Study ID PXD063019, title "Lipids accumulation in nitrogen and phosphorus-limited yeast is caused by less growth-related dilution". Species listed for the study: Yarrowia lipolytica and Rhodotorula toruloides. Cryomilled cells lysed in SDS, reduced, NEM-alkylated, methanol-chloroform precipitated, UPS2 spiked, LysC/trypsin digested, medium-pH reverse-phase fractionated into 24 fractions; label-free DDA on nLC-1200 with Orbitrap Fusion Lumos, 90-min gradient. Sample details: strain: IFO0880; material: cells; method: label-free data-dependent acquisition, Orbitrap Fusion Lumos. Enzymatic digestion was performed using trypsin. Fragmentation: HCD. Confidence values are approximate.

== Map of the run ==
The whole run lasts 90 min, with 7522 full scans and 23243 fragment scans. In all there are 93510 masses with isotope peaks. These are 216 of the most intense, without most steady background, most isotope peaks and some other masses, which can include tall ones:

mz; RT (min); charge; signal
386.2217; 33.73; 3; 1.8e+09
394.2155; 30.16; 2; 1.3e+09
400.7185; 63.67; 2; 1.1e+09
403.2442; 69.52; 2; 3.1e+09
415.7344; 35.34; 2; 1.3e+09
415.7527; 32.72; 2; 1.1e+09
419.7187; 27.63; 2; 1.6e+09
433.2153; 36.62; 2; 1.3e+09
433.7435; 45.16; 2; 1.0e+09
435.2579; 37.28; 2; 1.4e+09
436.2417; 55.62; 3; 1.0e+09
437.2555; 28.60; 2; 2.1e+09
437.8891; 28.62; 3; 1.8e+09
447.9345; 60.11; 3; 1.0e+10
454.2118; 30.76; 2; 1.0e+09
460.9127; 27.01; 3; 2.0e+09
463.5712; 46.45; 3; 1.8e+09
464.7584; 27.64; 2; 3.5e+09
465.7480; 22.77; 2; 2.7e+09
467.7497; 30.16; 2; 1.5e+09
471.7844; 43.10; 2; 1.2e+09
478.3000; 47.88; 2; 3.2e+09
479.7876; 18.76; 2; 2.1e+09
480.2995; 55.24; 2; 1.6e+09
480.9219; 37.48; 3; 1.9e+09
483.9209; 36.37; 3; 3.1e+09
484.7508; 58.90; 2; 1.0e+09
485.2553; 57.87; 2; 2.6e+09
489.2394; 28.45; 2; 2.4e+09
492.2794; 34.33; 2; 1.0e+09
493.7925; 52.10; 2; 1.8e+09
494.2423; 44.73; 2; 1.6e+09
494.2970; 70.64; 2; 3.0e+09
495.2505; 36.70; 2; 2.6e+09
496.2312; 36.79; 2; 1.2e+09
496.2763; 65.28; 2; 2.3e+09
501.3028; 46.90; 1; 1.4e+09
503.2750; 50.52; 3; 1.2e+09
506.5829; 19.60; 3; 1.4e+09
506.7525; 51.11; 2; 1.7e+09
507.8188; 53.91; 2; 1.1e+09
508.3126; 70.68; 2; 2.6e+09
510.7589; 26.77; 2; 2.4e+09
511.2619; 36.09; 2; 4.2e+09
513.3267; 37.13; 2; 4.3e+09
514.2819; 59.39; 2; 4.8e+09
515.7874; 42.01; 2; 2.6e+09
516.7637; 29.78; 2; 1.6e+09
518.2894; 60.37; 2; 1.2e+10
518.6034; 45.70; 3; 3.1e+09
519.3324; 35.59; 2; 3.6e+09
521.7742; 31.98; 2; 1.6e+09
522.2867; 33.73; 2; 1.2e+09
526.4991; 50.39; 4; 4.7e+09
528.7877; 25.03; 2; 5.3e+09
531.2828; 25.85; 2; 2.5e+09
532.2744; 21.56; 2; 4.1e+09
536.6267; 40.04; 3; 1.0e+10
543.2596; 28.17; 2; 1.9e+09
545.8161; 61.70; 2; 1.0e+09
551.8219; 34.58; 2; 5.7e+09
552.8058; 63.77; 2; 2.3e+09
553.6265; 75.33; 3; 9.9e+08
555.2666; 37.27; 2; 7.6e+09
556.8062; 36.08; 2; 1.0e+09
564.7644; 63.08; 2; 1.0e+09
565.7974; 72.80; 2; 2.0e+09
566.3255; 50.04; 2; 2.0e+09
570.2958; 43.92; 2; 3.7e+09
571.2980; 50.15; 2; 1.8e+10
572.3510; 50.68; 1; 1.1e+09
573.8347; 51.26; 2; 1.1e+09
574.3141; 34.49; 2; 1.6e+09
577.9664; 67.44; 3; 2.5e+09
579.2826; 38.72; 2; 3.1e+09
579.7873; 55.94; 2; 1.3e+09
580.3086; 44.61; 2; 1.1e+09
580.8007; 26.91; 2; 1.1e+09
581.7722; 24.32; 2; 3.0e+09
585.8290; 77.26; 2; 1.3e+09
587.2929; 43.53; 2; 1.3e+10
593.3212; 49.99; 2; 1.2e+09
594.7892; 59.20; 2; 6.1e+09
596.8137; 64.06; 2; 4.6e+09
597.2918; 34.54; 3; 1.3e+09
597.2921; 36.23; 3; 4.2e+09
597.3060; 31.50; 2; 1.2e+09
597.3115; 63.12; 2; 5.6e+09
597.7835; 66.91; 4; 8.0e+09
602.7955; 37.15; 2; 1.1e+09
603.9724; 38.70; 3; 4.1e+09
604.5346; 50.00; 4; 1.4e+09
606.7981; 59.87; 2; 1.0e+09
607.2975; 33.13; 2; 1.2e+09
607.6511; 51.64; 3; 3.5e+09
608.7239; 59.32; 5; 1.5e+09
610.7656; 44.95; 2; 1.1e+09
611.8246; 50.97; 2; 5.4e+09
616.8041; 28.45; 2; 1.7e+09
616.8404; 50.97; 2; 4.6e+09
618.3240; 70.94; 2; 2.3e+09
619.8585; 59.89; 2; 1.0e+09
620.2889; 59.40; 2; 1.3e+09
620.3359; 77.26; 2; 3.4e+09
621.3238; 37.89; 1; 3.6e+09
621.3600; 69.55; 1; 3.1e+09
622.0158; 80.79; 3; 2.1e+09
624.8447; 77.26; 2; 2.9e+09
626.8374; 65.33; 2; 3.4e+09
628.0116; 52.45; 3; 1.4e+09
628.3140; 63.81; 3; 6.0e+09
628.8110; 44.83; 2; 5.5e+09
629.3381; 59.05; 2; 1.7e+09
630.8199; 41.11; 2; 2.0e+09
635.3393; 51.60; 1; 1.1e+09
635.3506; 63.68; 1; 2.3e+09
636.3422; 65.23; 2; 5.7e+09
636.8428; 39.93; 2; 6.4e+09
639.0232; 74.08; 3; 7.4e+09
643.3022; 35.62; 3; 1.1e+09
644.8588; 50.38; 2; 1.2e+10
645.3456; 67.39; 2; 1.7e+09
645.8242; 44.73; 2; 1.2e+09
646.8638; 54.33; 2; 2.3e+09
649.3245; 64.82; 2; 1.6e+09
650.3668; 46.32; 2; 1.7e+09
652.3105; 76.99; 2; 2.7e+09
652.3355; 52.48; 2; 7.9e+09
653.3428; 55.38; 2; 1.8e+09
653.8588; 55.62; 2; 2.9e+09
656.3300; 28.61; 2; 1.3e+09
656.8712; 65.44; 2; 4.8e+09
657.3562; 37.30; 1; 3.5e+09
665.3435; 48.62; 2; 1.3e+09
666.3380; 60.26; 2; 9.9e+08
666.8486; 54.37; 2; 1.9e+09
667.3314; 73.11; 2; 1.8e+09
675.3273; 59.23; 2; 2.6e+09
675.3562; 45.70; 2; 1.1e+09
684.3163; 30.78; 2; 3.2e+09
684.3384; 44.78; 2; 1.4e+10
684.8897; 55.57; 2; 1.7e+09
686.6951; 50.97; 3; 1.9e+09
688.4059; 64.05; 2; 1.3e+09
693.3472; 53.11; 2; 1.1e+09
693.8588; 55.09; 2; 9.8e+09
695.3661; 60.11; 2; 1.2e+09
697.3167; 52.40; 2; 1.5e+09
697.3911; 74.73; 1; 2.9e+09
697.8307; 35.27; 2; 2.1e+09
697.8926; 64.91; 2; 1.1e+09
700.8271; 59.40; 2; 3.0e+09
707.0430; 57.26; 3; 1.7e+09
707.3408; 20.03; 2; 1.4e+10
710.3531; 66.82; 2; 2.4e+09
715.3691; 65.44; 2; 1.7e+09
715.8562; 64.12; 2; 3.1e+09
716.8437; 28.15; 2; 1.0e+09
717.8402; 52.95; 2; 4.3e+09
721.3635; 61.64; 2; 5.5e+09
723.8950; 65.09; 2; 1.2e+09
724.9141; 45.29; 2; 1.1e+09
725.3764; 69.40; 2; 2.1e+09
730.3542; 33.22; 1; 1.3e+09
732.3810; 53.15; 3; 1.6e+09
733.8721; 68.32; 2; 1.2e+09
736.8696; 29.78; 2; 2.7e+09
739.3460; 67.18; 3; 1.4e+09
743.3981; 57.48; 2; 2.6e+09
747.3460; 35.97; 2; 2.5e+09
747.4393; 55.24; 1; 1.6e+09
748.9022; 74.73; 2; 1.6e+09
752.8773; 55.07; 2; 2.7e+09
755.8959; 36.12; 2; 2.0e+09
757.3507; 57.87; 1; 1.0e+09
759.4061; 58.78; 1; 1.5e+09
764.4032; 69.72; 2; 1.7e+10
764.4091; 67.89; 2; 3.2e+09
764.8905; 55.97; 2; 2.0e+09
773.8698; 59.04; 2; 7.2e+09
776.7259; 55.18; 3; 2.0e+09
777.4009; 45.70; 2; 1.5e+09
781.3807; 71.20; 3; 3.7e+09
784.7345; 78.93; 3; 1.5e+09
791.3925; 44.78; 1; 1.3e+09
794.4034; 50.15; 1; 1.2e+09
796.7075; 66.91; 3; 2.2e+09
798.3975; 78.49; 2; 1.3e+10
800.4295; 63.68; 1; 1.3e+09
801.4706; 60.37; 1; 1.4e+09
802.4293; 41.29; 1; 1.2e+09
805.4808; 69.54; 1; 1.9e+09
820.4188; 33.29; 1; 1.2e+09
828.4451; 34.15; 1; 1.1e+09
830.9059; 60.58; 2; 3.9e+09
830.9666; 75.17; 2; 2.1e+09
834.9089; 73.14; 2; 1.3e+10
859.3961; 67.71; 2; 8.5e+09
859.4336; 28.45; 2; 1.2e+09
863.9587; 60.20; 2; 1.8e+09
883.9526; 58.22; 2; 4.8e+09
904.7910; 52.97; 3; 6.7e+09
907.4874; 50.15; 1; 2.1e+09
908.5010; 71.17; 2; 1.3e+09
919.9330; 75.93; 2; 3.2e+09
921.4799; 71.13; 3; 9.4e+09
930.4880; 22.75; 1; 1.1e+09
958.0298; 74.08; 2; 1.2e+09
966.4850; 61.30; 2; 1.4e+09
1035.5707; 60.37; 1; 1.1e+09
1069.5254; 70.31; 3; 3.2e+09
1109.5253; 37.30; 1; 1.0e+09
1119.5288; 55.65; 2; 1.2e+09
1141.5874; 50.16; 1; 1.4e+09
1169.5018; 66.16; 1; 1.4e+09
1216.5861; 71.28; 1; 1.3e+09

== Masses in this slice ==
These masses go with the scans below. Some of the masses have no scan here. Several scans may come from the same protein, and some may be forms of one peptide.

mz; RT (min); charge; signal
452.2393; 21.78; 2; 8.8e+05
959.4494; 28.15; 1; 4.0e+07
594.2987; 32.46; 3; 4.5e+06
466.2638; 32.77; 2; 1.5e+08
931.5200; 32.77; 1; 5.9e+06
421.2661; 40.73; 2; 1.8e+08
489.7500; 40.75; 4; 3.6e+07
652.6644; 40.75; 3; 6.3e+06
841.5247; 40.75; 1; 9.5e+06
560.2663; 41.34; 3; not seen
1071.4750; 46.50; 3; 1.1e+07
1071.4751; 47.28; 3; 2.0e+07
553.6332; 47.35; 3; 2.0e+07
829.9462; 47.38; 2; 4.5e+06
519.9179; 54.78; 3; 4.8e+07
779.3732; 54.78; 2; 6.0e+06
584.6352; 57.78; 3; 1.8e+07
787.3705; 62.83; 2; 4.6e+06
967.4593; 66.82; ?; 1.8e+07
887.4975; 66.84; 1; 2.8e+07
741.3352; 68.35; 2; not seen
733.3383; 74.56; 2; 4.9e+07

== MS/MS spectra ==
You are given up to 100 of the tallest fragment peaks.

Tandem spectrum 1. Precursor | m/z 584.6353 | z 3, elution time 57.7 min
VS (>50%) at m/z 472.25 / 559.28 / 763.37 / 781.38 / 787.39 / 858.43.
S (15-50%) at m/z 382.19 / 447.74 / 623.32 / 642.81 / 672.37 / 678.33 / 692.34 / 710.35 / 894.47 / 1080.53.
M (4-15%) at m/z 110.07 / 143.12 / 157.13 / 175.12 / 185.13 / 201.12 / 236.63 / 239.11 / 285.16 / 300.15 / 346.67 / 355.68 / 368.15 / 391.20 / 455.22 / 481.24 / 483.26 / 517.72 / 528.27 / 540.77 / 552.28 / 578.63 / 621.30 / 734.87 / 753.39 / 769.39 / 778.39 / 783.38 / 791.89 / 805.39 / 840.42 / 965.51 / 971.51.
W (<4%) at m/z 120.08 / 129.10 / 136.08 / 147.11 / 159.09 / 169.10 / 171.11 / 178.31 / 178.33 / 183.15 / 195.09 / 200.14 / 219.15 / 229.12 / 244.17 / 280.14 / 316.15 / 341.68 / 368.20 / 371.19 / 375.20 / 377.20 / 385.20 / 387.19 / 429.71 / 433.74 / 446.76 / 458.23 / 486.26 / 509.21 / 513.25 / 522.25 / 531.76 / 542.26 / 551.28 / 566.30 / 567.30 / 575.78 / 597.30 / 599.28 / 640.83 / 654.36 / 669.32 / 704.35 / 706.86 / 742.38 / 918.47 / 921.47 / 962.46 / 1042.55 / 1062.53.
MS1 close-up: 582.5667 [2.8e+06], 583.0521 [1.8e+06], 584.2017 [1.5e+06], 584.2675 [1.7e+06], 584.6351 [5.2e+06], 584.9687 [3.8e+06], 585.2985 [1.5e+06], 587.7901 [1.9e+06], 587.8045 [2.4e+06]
Ion assignments:
110.07 → Imm-H
157.13 → int(LA-CO)
169.10 → int(PA)
175.12 → y1
185.13 → int(LA)
201.12 → int(LS)
229.12 → int(DL)
236.63 → y4^2
239.11 → b2
280.14 → y5^2
300.15 → int(LAD)
316.15 → int(DLS)
346.67 → b7-H2O^2
355.68 → b7^2
368.15 → b3
371.19 → int(ALAD)
375.20 → y3
382.19 → b8-H2O^2
385.20 → y7-H2O^2
387.19 → int(ADLS)
391.20 → b8^2
429.71 → y8^2
447.74 → b9^2
455.22 → y4-NH3
472.25 → y4
481.24 → b4
483.26 → b10^2
486.26 → y9^2
531.76 → b11-H2O^2
540.77 → b11^2
552.28 → b5
559.28 → y5
578.63 → parent-H2O^3
623.32 → b6
640.83 → b13^2
654.36 → y6-H2O
672.37 → y6
692.34 → b7-H2O
710.35 → b7
753.39 → a8
763.37 → b8-H2O
769.39 → y7-H2O
781.38 → b8
787.39 → y7
840.42 → y8-H2O
858.43 → y8
894.47 → b9
965.51 → b10
971.51 → y9
1042.55 → y10
1062.53 → b11-H2O
1080.53 → b11
Likeliest peptide: THELAASALADLSPAER 99%
From: Clu domain-containing protein (FGENESH: predicted gene_2.689, A0A0K3C7H3)

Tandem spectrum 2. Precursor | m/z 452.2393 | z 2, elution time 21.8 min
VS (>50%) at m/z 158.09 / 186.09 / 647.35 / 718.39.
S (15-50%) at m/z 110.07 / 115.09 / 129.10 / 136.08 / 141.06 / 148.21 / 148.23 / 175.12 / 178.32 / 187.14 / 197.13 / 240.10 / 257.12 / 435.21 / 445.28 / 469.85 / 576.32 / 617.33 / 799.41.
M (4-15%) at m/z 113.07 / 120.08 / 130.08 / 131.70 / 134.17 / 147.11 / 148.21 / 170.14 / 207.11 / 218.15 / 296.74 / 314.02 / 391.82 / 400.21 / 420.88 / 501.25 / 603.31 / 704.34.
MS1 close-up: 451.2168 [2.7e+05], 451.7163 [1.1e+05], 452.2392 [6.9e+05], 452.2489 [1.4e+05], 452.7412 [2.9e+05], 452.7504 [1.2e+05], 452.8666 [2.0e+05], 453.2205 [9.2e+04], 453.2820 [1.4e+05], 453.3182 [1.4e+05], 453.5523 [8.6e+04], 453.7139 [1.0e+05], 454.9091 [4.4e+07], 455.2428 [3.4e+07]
Ion assignments:
129.10 → y1-H2O
130.08 → y1-NH3
147.11 → y1
158.09 → a2
186.09 → b2
218.15 → y2
240.10 → b3-NH3
257.12 → b3
445.28 → y4
576.32 → y5
647.35 → y6
718.39 → y7
Likeliest peptide: NAAAMVQAK 99%
From: Clu domain-containing protein (FGENESH: predicted gene_2.689, A0A0K3C7H3)

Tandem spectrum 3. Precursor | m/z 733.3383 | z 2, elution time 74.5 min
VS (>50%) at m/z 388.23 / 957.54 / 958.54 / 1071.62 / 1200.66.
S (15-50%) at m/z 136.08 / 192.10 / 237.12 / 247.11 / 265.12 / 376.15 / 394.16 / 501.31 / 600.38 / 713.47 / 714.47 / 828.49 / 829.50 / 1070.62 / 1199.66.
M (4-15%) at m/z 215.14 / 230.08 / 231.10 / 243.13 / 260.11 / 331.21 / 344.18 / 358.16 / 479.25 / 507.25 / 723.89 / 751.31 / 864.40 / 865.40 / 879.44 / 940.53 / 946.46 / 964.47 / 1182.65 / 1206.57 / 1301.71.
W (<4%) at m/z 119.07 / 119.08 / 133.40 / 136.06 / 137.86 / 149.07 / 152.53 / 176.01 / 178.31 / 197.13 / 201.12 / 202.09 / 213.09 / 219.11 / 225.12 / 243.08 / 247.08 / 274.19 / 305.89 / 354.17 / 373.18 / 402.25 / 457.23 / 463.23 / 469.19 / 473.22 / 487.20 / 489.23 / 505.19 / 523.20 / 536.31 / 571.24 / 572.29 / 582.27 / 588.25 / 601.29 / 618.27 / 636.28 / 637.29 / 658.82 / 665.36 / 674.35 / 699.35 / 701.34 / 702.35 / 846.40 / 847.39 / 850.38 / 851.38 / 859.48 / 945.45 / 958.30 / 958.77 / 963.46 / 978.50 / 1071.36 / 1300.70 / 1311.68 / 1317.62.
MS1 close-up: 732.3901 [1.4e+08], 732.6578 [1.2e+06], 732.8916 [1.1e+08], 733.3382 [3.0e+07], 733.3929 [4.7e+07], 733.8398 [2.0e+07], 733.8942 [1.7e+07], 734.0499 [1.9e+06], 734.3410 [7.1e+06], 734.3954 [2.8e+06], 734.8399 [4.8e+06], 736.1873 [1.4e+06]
Ion assignments:
243.08 → b2-NH3
260.11 → b2
536.31 → y4
658.82 → y10-H2O^2
665.36 → y5
879.44 → y7
978.50 → y8
1206.57 → y9
1317.62 → y10-NH3
Likeliest peptide: MQC(+125.05)VDVEFLEK 90%
From: Clu domain-containing protein (FGENESH: predicted gene_2.689, A0A0K3C7H3)
Probable second peptide in the scan: YTEIEDIVIGGRV (2+), giving b2 265.12, y2 274.19, y3 331.21, y4 388.23, b3 394.16, y5 501.31, b4 507.25, y6 600.38, b5 636.28, y7 713.47, b6 751.31, y8 828.49, b7 864.40, y9 957.54, b8 963.46, y10 1070.62, y11 1199.66, y12 1300.70

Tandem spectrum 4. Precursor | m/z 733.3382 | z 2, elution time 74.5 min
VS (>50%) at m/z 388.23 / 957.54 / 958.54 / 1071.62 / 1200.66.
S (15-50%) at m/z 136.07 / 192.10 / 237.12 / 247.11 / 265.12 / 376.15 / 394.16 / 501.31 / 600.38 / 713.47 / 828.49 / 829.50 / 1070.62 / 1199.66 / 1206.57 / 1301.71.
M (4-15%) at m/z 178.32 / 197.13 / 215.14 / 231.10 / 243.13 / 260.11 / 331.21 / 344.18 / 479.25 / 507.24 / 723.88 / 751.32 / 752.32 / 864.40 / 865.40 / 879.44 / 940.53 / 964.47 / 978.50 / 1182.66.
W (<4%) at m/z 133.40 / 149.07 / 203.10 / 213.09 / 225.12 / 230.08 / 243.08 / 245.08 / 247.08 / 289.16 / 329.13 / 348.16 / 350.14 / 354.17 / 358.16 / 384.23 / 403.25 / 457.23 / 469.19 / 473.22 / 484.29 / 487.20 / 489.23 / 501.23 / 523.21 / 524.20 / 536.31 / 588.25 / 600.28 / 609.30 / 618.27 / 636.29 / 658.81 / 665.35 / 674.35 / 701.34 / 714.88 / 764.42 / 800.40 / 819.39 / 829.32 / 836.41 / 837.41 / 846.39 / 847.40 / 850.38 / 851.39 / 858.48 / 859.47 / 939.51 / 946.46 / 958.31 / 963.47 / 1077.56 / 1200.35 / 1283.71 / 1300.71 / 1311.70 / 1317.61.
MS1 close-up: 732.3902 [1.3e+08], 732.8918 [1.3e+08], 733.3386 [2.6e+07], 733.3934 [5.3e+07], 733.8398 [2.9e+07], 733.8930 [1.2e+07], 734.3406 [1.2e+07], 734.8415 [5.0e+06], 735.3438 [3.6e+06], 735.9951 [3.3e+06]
The same precursor as scan 3 and at about the same time. The peaks in common include that scan's b2, y4, y5, y7, y8 and y9.
Ion assignments:
243.08 → b2-NH3
260.11 → b2
536.31 → y4
658.81 → y10-H2O^2
665.35 → y5
764.42 → y6
879.44 → y7
978.50 → y8
1206.57 → y9
1317.61 → y10-NH3
Likeliest peptide: MQC(+125.05)VDVEFLEK 90%
From: Clu domain-containing protein (FGENESH: predicted gene_2.689, A0A0K3C7H3)
Probable second peptide in the scan: YTEIEDIVIGGRV (2+), giving b2 265.12, y3 331.21, y4 388.23, b3 394.16, y5 501.31, b4 507.24, y6 600.38, b5 636.29, y7 713.47, b6 751.32, y8 828.49, b7 864.40, y9 957.54, y10 1070.62, y11 1199.66, y12 1300.71

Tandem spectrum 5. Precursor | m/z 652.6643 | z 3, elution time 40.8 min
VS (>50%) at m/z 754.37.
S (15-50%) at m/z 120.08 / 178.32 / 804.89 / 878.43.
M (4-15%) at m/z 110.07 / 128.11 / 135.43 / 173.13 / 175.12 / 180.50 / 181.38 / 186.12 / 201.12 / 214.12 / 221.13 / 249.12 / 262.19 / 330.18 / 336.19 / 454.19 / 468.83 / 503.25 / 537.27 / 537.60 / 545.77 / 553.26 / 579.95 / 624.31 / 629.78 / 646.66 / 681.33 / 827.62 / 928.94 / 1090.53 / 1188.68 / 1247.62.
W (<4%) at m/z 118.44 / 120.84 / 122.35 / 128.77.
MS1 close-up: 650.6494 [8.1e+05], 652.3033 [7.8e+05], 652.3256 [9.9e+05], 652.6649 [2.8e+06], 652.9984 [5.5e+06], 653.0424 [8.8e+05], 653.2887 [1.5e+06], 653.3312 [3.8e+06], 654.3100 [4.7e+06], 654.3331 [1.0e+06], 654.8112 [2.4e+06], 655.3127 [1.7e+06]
Ion assignments:
110.07 → Imm-H
120.08 → Imm-F
173.13 → a2
201.12 → b2
221.13 → int(TF-CO)
249.12 → int(TF)
330.18 → b3-H2O
624.31 → y11^2
646.66 → parent-H2O^3
754.37 → y13^2
804.89 → y14^2
878.43 → y15^2
928.94 → y16^2
1247.62 → y11
Likeliest peptide: VTFTPYSSASMHHHILK 90%
From: Clu domain-containing protein (FGENESH: predicted gene_2.689, A0A0K3C7H3)

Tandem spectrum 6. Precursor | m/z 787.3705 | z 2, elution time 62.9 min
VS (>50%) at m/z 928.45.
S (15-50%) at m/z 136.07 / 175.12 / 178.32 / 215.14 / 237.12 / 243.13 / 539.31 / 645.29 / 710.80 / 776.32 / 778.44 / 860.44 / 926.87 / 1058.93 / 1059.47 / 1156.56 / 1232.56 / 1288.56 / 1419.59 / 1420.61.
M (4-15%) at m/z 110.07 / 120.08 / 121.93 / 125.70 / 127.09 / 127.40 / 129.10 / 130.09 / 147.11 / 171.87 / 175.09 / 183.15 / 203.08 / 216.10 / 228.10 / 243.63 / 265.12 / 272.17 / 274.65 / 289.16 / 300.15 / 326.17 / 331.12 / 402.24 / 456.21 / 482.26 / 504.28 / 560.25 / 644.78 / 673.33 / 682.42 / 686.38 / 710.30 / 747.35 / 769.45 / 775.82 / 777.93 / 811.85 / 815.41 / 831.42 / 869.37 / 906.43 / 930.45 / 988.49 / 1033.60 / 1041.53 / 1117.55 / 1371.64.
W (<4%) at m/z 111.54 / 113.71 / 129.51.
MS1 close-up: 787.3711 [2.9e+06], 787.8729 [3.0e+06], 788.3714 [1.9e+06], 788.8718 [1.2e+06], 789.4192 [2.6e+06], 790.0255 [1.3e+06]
Ion assignments:
110.07 → Imm-H
129.10 → y1-H2O
130.09 → y1-NH3
147.11 → y1
175.09 → a2
203.08 → b2
326.17 → int(DLP)
331.12 → int(SQD)
560.25 → y4
673.33 → y5
928.45 → y8
1041.53 → y9
1156.56 → y10
1371.64 → y12
Likeliest peptide: AMSQDLPSALEHM(+15.99)K 75%; AMSQDLPSALEH(+15.99)MK 20%
The peaks do not settle the modification site.
From: Clu domain-containing protein (FGENESH: predicted gene_2.689, A0A0K3C7H3)

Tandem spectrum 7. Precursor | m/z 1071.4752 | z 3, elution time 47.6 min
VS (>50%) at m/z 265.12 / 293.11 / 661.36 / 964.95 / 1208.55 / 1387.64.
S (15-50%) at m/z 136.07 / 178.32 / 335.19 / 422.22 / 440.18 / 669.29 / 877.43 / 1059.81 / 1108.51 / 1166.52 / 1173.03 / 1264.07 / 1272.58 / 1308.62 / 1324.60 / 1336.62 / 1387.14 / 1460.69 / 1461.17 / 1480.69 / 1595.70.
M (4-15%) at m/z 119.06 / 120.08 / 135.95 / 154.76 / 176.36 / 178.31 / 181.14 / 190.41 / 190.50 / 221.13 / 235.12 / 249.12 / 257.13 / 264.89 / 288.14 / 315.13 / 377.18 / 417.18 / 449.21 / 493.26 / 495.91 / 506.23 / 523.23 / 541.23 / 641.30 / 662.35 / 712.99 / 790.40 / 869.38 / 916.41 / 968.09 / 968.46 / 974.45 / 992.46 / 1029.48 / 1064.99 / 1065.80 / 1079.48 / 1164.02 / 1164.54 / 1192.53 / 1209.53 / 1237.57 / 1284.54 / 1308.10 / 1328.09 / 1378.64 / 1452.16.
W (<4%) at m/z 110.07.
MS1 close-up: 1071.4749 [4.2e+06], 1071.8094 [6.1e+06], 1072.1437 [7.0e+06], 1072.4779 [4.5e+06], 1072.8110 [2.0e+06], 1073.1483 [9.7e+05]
Ion assignments:
110.07 → Imm-H
120.08 → Imm-F
136.07 → Imm-Y
221.13 → int(FT-CO)
249.12 → int(FT)
257.13 → int(GAQ)
265.12 → a2
293.11 → b2
335.19 → y3
422.22 → y4
440.18 → b3
493.26 → y5
523.23 → b4-H2O
541.23 → b4
641.30 → a6
661.36 → y7
669.29 → b6
790.40 → y8
877.43 → y9
916.41 → y19^2
964.95 → y20^2
974.45 → y10-H2O
992.46 → y10
1029.48 → y21^2
1064.99 → y22^2
1065.80 → parent-NH3^3
1079.48 → y11
1108.51 → y23^2
1164.02 → y24-H2O^2
1164.54 → y24-NH3^2
1166.52 → y12
1173.03 → y24^2
1208.55 → y25^2
1237.57 → y13
1264.07 → y26-NH3^2
1272.58 → y26^2
1284.54 → b12
1308.10 → y27^2
1324.60 → y14
1328.09 → y28-NH3^2
1336.62 → y28^2
1378.64 → y29-NH3^2
1387.14 → y29^2
1387.64 → y29^2 M+1
1452.16 → y30-NH3^2
1460.69 → y30^2
1480.69 → y16
1595.70 → y17
Likeliest peptide: YEFTGAQAESAEPHVN(+0.98)GVSASSDSEPAASTSK 98%
From: Clu domain-containing protein (FGENESH: predicted gene_2.689, A0A0K3C7H3)

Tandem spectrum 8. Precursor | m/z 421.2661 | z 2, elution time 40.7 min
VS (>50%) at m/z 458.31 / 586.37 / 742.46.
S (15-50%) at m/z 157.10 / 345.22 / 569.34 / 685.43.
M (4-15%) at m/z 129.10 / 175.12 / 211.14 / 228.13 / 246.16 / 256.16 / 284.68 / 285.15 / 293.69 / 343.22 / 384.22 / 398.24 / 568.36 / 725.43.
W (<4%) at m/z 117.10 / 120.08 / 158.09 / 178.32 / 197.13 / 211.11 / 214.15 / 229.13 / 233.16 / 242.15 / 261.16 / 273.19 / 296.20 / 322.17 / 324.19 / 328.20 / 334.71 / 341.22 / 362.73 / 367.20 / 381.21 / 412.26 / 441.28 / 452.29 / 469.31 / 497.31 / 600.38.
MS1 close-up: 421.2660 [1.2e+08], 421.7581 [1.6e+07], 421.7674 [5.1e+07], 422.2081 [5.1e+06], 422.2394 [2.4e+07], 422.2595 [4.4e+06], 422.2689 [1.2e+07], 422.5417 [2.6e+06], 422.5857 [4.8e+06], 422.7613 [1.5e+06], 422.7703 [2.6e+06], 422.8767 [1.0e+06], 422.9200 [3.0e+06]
Ion assignments:
129.10 → a2
157.10 → b2
158.09 → y1-NH3
175.12 → y1
214.15 → int(QL-CO)
228.13 → int(VQ)
229.13 → y2-NH3
242.15 → int(QL)
246.16 → y2
256.16 → b3
285.15 → int(GVQ)
293.69 → y5^2
328.20 → y3-NH3
334.71 → y6-NH3^2
341.22 → int(VQL)
343.22 → y6^2
345.22 → y3
367.20 → b4-NH3
384.22 → b4
398.24 → int(GVQL)
412.26 → parent-H2O^2
441.28 → y4-NH3
458.31 → y4
469.31 → a5
497.31 → b5
569.34 → y5-NH3
586.37 → y5
685.43 → y6
725.43 → y7-NH3
742.46 → y7
Likeliest peptide: VGVQLVAR 99%
From: Clu domain-containing protein (FGENESH: predicted gene_2.689, A0A0K3C7H3)

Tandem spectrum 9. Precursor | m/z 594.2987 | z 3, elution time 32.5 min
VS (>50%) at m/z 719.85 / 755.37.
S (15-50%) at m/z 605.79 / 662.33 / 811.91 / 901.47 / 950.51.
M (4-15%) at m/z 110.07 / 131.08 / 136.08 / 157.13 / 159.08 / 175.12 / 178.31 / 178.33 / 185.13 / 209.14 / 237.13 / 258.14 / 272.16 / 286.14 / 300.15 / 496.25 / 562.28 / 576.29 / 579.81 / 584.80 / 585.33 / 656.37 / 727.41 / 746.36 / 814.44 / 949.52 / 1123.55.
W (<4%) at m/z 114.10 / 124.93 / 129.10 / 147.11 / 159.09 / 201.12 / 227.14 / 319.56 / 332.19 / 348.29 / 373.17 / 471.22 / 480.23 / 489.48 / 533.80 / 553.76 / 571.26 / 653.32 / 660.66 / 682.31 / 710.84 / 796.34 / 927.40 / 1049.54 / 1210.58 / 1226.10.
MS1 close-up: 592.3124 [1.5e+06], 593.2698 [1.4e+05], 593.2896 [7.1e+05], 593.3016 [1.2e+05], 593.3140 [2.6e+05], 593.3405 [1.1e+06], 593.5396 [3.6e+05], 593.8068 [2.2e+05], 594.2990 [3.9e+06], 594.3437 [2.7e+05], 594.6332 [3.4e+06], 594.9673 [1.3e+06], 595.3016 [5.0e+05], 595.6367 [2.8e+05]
Ion assignments:
110.07 → Imm-H
129.10 → y1-H2O
131.08 → a2
147.11 → y1
157.13 → int(AL-CO)
159.08 → b2
185.13 → int(AL)
201.12 → int(LS)
258.14 → y2-H2O
272.16 → b3
300.15 → int(LAD)
553.76 → y9-NH3^2
562.28 → y9^2
605.79 → y10^2
662.33 → y11^2
710.84 → y12-H2O^2
719.85 → y12^2
746.36 → y13-H2O^2
755.37 → y13^2
811.91 → y14^2
1123.55 → y9
1210.58 → y10
Likeliest peptide: SALADLSPAEREQHEK 90%
From: Clu domain-containing protein (FGENESH: predicted gene_2.689, A0A0K3C7H3)

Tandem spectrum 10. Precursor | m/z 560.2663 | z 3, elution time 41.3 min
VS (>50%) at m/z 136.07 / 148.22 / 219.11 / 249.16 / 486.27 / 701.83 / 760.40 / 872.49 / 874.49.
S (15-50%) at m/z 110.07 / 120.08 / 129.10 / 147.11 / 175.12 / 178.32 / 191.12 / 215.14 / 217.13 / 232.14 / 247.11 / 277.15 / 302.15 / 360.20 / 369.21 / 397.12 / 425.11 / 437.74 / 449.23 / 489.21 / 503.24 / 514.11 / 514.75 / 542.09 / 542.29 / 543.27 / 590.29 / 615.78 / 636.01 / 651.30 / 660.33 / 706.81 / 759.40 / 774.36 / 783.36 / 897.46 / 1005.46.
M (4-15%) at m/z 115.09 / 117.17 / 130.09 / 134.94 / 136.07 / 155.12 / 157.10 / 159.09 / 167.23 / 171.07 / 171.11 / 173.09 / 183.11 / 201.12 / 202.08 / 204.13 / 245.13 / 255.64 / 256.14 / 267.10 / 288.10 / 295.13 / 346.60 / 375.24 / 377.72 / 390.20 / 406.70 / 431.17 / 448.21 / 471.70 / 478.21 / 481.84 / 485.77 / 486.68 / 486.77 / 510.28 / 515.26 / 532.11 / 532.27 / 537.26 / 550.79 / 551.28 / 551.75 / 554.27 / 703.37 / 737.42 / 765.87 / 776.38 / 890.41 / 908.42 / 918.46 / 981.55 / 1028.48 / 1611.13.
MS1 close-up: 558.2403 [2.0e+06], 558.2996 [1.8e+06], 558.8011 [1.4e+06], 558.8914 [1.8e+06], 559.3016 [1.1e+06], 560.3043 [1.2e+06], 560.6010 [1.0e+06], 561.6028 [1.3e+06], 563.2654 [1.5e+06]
Ion assignments:
110.07 → Imm-H
136.07 → Imm-Y
175.12 → y1
232.14 → y2
249.16 → a2
277.15 → b2
360.20 → b3-H2O
448.21 → y4
449.23 → b4
514.75 → y10^2
554.27 → parent-H2O^3
590.29 → y6
615.78 → y12^2
651.30 → b6
701.83 → y14^2
703.37 → y7
760.40 → y8
774.36 → y15-H2O^2
783.36 → y15^2
897.46 → y9
1028.48 → y10
Likeliest peptide: LYTASDMHGIAATDGR 99%
From: Clu domain-containing protein (FGENESH: predicted gene_2.689, A0A0K3C7H3)

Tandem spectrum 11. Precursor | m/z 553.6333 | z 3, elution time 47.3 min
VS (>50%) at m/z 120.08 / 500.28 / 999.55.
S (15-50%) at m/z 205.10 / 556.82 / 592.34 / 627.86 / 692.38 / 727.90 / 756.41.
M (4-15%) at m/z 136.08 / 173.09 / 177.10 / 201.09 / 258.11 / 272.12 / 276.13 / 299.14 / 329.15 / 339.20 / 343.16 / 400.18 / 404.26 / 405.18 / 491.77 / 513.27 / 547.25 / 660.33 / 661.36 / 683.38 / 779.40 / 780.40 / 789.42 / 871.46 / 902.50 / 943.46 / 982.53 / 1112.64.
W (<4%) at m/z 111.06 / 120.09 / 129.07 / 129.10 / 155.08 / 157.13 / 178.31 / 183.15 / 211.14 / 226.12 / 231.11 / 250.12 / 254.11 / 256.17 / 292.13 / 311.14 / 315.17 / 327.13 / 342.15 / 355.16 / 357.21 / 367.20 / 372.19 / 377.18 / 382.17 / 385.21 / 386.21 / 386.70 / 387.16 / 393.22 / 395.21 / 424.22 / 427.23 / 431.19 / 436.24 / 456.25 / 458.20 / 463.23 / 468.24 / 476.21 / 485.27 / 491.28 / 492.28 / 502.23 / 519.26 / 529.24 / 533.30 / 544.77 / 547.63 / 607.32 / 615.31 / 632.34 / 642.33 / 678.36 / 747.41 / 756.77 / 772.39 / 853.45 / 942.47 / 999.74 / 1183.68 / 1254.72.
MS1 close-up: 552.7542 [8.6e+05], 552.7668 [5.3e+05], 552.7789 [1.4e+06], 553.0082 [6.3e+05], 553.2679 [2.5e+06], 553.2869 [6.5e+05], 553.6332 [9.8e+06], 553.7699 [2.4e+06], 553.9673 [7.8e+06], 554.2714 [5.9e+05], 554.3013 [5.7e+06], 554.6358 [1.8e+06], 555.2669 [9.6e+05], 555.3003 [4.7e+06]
Ion assignments:
120.08 → Imm-F
129.07 → int(GA)
129.10 → y1-H2O
173.09 → int(AE-CO)
177.10 → a2
183.15 → int(IP-CO)
201.09 → int(AE)
205.10 → b2
211.14 → int(IP)
254.11 → int(AEA-H2O)
256.17 → int(AAI)
258.11 → int(QE)
272.12 → int(AEA)
276.13 → b3
329.15 → int(GAEA)
339.20 → int(PLQ)
343.16 → int(AEAA)
377.18 → a4
385.21 → int(EAAI)
386.21 → y6-H2O^2
386.70 → y6-NH3^2
387.16 → b4-H2O
395.21 → y6^2
404.26 → y3
405.18 → b4
458.20 → b5-H2O
476.21 → b5
491.28 → y8-H2O^2
491.77 → y8-NH3^2
500.28 → y8^2
529.24 → b6-H2O
533.30 → y4
547.25 → b6
547.63 → parent-H2O^3
556.82 → y9^2
592.34 → y10^2
627.86 → y11^2
632.34 → a7
642.33 → b7-H2O
660.33 → b7
661.36 → y5
683.38 → y12-H2O^2
692.38 → y12^2
727.90 → y13^2
747.41 → y14-H2O^2
756.41 → y14^2
772.39 → y6-NH3
789.42 → y6
902.50 → y7
982.53 → y8-NH3
999.55 → y8
1112.64 → y9
1183.68 → y10
1254.72 → y11
Likeliest peptide: FGAEAAIPLQQETRK 99%
From: Clu domain-containing protein (FGENESH: predicted gene_2.689, A0A0K3C7H3)
Probable second peptide in the scan: YYTADVAFR (2+), giving b2 327.13, y3 393.22, y5 607.32, y6 678.36, y7 779.40

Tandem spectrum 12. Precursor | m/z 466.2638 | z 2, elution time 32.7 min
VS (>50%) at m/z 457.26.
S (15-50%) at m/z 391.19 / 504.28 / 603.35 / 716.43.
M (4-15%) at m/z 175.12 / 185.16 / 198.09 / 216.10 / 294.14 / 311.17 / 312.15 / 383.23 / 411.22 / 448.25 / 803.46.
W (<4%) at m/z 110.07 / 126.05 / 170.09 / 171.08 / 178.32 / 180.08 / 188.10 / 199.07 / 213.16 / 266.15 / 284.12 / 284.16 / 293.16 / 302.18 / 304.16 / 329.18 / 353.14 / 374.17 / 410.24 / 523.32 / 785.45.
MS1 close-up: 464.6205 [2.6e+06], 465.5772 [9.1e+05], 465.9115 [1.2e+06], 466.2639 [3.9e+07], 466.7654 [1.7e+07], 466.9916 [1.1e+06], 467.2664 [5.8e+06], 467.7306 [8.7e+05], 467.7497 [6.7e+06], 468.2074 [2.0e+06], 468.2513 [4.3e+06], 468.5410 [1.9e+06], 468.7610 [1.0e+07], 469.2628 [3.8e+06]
Ion assignments:
175.12 → y1
185.16 → int(IV-CO)
188.10 → a2
198.09 → b2-H2O
199.07 → b2-NH3
213.16 → int(IV)
216.10 → b2
302.18 → y5^2
304.16 → y2
311.17 → b3-H2O
312.15 → b3-NH3
329.18 → b3
374.17 → y3-NH3
391.19 → y3
410.24 → b4-H2O
411.22 → b4-NH3
457.26 → parent-H2O^2
504.28 → y4
523.32 → b5-H2O
603.35 → y5
716.43 → y6
785.45 → y7-H2O
803.46 → y7
Likeliest peptide: QSIVISER 99%
From: Clu domain-containing protein (FGENESH: predicted gene_2.689, A0A0K3C7H3)

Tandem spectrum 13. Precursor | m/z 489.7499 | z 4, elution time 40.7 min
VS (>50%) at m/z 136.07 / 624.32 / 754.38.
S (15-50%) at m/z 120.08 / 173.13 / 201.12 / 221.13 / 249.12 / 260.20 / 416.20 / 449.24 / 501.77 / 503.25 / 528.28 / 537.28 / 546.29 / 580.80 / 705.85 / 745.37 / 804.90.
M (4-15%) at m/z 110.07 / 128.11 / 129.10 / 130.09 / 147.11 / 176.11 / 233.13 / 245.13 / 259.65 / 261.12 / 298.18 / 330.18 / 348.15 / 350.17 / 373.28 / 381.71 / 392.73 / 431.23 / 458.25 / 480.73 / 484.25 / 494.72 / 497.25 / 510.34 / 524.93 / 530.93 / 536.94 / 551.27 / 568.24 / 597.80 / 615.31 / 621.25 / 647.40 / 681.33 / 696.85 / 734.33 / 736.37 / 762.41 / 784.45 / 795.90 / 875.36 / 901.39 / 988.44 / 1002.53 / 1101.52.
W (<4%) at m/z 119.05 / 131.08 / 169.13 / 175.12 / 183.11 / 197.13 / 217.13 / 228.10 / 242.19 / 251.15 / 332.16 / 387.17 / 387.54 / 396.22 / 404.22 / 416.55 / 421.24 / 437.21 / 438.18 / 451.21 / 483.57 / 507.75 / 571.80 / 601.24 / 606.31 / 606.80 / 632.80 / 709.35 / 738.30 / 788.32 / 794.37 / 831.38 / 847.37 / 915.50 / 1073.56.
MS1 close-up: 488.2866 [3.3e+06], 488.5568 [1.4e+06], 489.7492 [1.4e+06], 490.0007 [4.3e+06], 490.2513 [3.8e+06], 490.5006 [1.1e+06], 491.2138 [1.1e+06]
Same neutral mass as scan 5, at another charge and at about the same time. Shared peaks include that scan's b2, y11^2, y13^2 and y14^2.
Ion assignments:
110.07 → Imm-H
120.08 → Imm-F
129.10 → y1-H2O
130.09 → y1-NH3
136.07 → Imm-Y
147.11 → y1
173.13 → a2
183.11 → b2-H2O
201.12 → b2
221.13 → int(TF-CO)
233.13 → int(PY-CO)
242.19 → y2-H2O
249.12 → int(TF)
251.15 → int(HI)
260.20 → y2
261.12 → int(PY)
330.18 → b3-H2O
332.16 → int(TFT-H2O)
348.15 → int(PYS)
350.17 → int(TFT)
373.28 → y3
387.54 → y10^3
392.73 → y6^2
416.55 → y11^3
421.24 → a4
431.23 → b4-H2O
449.24 → b4
458.25 → y7^2
501.77 → y8^2
503.25 → y13^3
510.34 → y4
528.28 → b5-H2O
536.94 → y14^3
537.28 → y9^2
546.29 → b5
571.80 → y10-H2O^2
580.80 → y10^2
615.31 → y11-H2O^2
624.32 → y11^2
647.40 → y5
696.85 → y12-H2O^2
705.85 → y12^2
709.35 → b6
745.37 → y13-H2O^2
754.38 → y13^2
784.45 → y6
795.90 → y14-H2O^2
804.90 → y14^2
915.50 → y7
1002.53 → y8
1073.56 → y9
Likeliest peptide: VTFTPYSSASMHHHILK 99%
From: Clu domain-containing protein (FGENESH: predicted gene_2.689, A0A0K3C7H3)

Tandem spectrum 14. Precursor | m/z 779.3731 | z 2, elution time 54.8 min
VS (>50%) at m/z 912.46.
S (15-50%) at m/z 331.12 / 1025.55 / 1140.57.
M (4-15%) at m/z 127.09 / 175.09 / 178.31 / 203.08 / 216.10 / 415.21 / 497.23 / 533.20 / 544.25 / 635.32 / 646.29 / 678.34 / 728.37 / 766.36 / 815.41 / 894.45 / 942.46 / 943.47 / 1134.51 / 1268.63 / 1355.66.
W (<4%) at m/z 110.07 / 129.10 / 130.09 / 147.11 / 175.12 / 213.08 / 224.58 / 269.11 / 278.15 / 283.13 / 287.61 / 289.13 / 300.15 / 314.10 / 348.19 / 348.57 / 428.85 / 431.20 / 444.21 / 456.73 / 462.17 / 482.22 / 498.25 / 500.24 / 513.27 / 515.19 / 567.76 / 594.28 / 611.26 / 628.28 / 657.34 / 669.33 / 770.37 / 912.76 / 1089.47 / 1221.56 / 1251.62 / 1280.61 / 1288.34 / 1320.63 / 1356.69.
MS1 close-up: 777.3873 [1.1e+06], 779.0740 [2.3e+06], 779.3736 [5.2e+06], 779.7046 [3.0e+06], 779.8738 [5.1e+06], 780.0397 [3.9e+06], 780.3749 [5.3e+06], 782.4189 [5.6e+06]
Ion assignments:
110.07 → Imm-H
129.10 → y1-H2O
130.09 → y1-NH3
147.11 → y1
175.09 → a2
203.08 → b2
216.10 → int(SQ)
269.11 → int(HM)
278.15 → y2
331.12 → int(SQD)
415.21 → y3
444.21 → int(SQDL)
456.73 → y8^2
462.17 → int(MSQD)
515.19 → b5-H2O
533.20 → b5
544.25 → y4
628.28 → b6-H2O
646.29 → b6
657.34 → y5
669.33 → y12-H2O^2
678.34 → y12^2
728.37 → y6
770.37 → parent-H2O^2
815.41 → y7
894.45 → y8-H2O
912.46 → y8
1025.55 → y9
1140.57 → y10
1268.63 → y11
1355.66 → y12
Likeliest peptide: AMSQDLPSALEHMK 99%
From: Clu domain-containing protein (FGENESH: predicted gene_2.689, A0A0K3C7H3)

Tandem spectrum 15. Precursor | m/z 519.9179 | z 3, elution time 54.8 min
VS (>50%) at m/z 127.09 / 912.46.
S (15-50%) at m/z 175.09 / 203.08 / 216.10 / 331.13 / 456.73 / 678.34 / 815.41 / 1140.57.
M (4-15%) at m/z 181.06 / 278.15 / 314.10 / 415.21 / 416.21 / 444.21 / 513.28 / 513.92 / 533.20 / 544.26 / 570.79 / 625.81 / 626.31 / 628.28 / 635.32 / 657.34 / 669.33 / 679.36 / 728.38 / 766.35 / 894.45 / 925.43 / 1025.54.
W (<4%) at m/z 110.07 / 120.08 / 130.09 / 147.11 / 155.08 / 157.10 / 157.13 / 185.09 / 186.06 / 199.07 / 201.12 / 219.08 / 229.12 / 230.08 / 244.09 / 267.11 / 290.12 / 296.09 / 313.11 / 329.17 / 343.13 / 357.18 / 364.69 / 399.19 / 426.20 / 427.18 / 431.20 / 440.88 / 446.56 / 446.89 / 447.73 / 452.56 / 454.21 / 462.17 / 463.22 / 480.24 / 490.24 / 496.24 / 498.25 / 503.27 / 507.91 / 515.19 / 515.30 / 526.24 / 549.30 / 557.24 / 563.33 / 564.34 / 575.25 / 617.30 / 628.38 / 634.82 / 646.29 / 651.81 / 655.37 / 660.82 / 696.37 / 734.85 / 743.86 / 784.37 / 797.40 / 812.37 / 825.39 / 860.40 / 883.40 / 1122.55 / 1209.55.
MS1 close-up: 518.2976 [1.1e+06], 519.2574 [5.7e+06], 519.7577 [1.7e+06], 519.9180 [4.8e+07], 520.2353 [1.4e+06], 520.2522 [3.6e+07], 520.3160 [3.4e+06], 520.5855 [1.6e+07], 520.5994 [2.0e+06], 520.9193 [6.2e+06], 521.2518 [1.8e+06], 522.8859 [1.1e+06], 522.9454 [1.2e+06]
The same neutral mass as scan 14, at another charge and at about the same time. Shared peaks include scan 14's y5, y6, y7, y8, y8^2, y9, y10 and y12^2.
Ion assignments:
110.07 → Imm-H
130.09 → y1-NH3
147.11 → y1
157.10 → int(PS-CO)
175.09 → a2
185.09 → int(PS)
201.12 → int(DL-CO)
203.08 → b2
216.10 → int(SQ)
219.08 → int(MS)
229.12 → int(DL)
244.09 → int(QD)
267.11 → int(EH)
278.15 → y2
290.12 → b3
313.11 → int(SQD-H2O)
329.17 → y5^2
331.13 → int(SQD)
357.18 → int(QDL)
364.69 → y6^2
415.21 → y3
444.21 → int(SQDL)
447.73 → y8-H2O^2
452.56 → y12^3
456.73 → y8^2
462.17 → int(MSQD)
496.24 → y13^3
513.28 → y9^2
513.92 → parent-H2O^3
515.19 → b5-H2O
526.24 → y4-H2O
533.20 → b5
544.26 → y4
570.79 → y10^2
625.81 → y11-H2O^2
626.31 → y11-NH3^2
628.28 → b6-H2O
634.82 → y11^2
635.32 → int(PSALEH)
646.29 → b6
657.34 → y5
669.33 → y12-H2O^2
678.34 → y12^2
728.38 → y6
734.85 → y13-H2O^2
743.86 → y13^2
797.40 → y7-H2O
812.37 → b8-H2O
815.41 → y7
883.40 → b9-H2O
894.45 → y8-H2O
912.46 → y8
1025.54 → y9
1122.55 → y10-H2O
1140.57 → y10
Likeliest peptide: AMSQDLPSALEHMK 99%
From: Clu domain-containing protein (FGENESH: predicted gene_2.689, A0A0K3C7H3)

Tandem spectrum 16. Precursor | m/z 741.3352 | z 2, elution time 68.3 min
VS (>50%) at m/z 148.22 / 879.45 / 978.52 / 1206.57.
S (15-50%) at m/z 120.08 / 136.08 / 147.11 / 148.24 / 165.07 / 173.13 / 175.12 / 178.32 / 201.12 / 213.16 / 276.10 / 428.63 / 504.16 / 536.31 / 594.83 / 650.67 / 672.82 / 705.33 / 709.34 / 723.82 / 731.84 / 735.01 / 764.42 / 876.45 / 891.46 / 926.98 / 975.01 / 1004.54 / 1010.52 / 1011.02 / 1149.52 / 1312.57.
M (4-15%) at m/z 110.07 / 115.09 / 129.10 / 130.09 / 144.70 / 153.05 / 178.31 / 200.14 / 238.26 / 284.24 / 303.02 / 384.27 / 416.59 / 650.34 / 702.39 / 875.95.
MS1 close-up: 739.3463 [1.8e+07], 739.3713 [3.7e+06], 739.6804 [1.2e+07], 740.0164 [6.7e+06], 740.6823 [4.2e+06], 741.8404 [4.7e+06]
Relative to scan 3, the neutral mass is about 15.99 Da heavier. The peaks in common include scan 3's y4, y7, y8 and y9. Moved by the same mass: scan 3's b2 to 276.10.
Ion assignments:
120.08 → Imm-F
129.10 → y1-H2O
130.09 → y1-NH3
147.11 → y1
276.10 → b2
504.16 → b3
536.31 → y4
709.34 → parent-CH4SO^2
764.42 → y6
879.45 → y7
978.52 → y8
1206.57 → y9
Likeliest peptide: M(+15.99)QC(+125.05)VDVEFLEK 99%
From: Clu domain-containing protein (FGENESH: predicted gene_2.689, A0A0K3C7H3)

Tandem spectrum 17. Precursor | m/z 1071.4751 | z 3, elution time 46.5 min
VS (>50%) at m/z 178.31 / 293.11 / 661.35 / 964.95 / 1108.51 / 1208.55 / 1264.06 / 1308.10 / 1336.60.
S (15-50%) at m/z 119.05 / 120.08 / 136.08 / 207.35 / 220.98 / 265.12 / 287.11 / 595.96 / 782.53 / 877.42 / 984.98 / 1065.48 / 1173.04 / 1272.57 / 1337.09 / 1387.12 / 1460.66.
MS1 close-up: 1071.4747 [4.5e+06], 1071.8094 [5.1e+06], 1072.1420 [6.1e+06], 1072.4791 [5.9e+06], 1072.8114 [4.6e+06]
The same precursor as scan 7. Recurring here: scan 7's y23^2, y24^2, y25^2, y26^2, y27^2, y28^2, y29^2 and y30^2.
Ion assignments:
120.08 → Imm-F
136.08 → Imm-Y
265.12 → a2
293.11 → b2
661.35 → y7
877.42 → y9
964.95 → y20^2
1065.48 → parent-H2O^3
1108.51 → y23^2
1173.04 → y24^2
1208.55 → y25^2
1264.06 → y26-NH3^2
1272.57 → y26^2
1308.10 → y27^2
1336.60 → y28^2
1387.12 → y29^2
1460.66 → y30^2
Likeliest peptide: YEFTGAQAESAEPHVN(+0.98)GVSASSDSEPAASTSK 75%
From: Clu domain-containing protein (FGENESH: predicted gene_2.689, A0A0K3C7H3), if the peptide is right

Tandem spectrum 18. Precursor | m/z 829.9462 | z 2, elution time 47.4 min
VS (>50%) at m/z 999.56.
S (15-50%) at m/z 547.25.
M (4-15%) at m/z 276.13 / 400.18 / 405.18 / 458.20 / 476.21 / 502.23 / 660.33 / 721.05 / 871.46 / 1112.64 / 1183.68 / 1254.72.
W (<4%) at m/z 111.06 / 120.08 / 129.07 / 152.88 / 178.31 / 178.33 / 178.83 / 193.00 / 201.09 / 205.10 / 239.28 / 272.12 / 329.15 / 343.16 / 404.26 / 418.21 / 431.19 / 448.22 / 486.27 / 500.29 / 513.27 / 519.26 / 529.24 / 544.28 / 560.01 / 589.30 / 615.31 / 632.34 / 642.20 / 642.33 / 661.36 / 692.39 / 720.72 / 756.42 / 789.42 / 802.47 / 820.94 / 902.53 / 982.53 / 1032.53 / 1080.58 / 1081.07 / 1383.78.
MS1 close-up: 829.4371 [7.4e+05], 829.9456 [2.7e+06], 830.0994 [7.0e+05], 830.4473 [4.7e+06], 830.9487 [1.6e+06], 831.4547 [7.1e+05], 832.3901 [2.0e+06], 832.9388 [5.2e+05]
The same neutral mass as scan 11, in a different charge state and at about the same time. Recurring here: that scan's y6, y8, y8^2, y9, y10, y11, y12^2 and y14^2.
Ion assignments:
120.08 → Imm-F
129.07 → int(GA)
201.09 → int(AE)
205.10 → b2
272.12 → int(AEA)
276.13 → b3
329.15 → int(GAEA)
343.16 → int(AEAA)
404.26 → y3
405.18 → b4
448.22 → a5
458.20 → b5-H2O
476.21 → b5
500.29 → y8^2
519.26 → a6
529.24 → b6-H2O
547.25 → b6
632.34 → a7
642.33 → b7-H2O
660.33 → b7
661.36 → y5
692.39 → y12^2
756.42 → y14^2
789.42 → y6
820.94 → parent-H2O^2
982.53 → y8-NH3
999.56 → y8
1112.64 → y9
1183.68 → y10
1254.72 → y11
Likeliest peptide: FGAEAAIPLQQETRK 99%
From: Clu domain-containing protein (FGENESH: predicted gene_2.689, A0A0K3C7H3)

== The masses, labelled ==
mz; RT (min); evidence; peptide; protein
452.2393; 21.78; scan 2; NAAAMVQAK; Clu domain-containing protein (A0A0K3C7H3)
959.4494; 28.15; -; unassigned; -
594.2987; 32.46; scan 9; SALADLSPAEREQHEK; Clu domain-containing protein (A0A0K3C7H3)
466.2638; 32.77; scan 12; QSIVISER; Clu domain-containing protein (A0A0K3C7H3)
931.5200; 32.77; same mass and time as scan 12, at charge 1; QSIVISER; Clu domain-containing protein (A0A0K3C7H3)
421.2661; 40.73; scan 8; VGVQLVAR; Clu domain-containing protein (A0A0K3C7H3)
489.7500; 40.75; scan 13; VTFTPYSSASMHHHILK; Clu domain-containing protein (A0A0K3C7H3)
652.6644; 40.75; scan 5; VTFTPYSSASMHHHILK; Clu domain-containing protein (A0A0K3C7H3)
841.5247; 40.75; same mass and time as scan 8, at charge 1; VGVQLVAR; Clu domain-containing protein (A0A0K3C7H3)
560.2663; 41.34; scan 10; LYTASDMHGIAATDGR; Clu domain-containing protein (A0A0K3C7H3)
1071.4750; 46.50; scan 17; YEFTGAQAESAEPHVN(+0.98)GVSASSDSEPAASTSK (uncertain); Clu domain-containing protein (A0A0K3C7H3), if the peptide is right
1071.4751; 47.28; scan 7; YEFTGAQAESAEPHVN(+0.98)GVSASSDSEPAASTSK; Clu domain-containing protein (A0A0K3C7H3)
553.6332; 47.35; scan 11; FGAEAAIPLQQETRK; Clu domain-containing protein (A0A0K3C7H3)
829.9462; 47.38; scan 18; FGAEAAIPLQQETRK; Clu domain-containing protein (A0A0K3C7H3)
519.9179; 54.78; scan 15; AMSQDLPSALEHMK; Clu domain-containing protein (A0A0K3C7H3)
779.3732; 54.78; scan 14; AMSQDLPSALEHMK; Clu domain-containing protein (A0A0K3C7H3)
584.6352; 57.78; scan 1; THELAASALADLSPAER; Clu domain-containing protein (A0A0K3C7H3)
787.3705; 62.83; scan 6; AMSQDLPSALEHM(+15.99)K (site uncertain); Clu domain-containing protein (A0A0K3C7H3)
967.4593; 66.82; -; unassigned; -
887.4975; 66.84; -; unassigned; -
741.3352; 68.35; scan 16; M(+15.99)QC(+125.05)VDVEFLEK; Clu domain-containing protein (A0A0K3C7H3)
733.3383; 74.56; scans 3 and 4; MQC(+125.05)VDVEFLEK; Clu domain-containing protein (A0A0K3C7H3)

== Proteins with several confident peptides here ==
- Scans 1, 2, 3, 4, 5, 6, 7, 8, 9, 10, 11, 12, 13, 14, 15, 16 and 18: 11 peptides of Clu domain-containing protein (FGENESH: predicted gene_2.689, A0A0K3C7H3). These scans cover residues 182-198, 725-740, 749-759, 1078-1085, 1087-1118, 1230-1251, 1281-1288, 1345-1368 and 1393-1406 of its 1531 residues. Scan 17 may belong here too.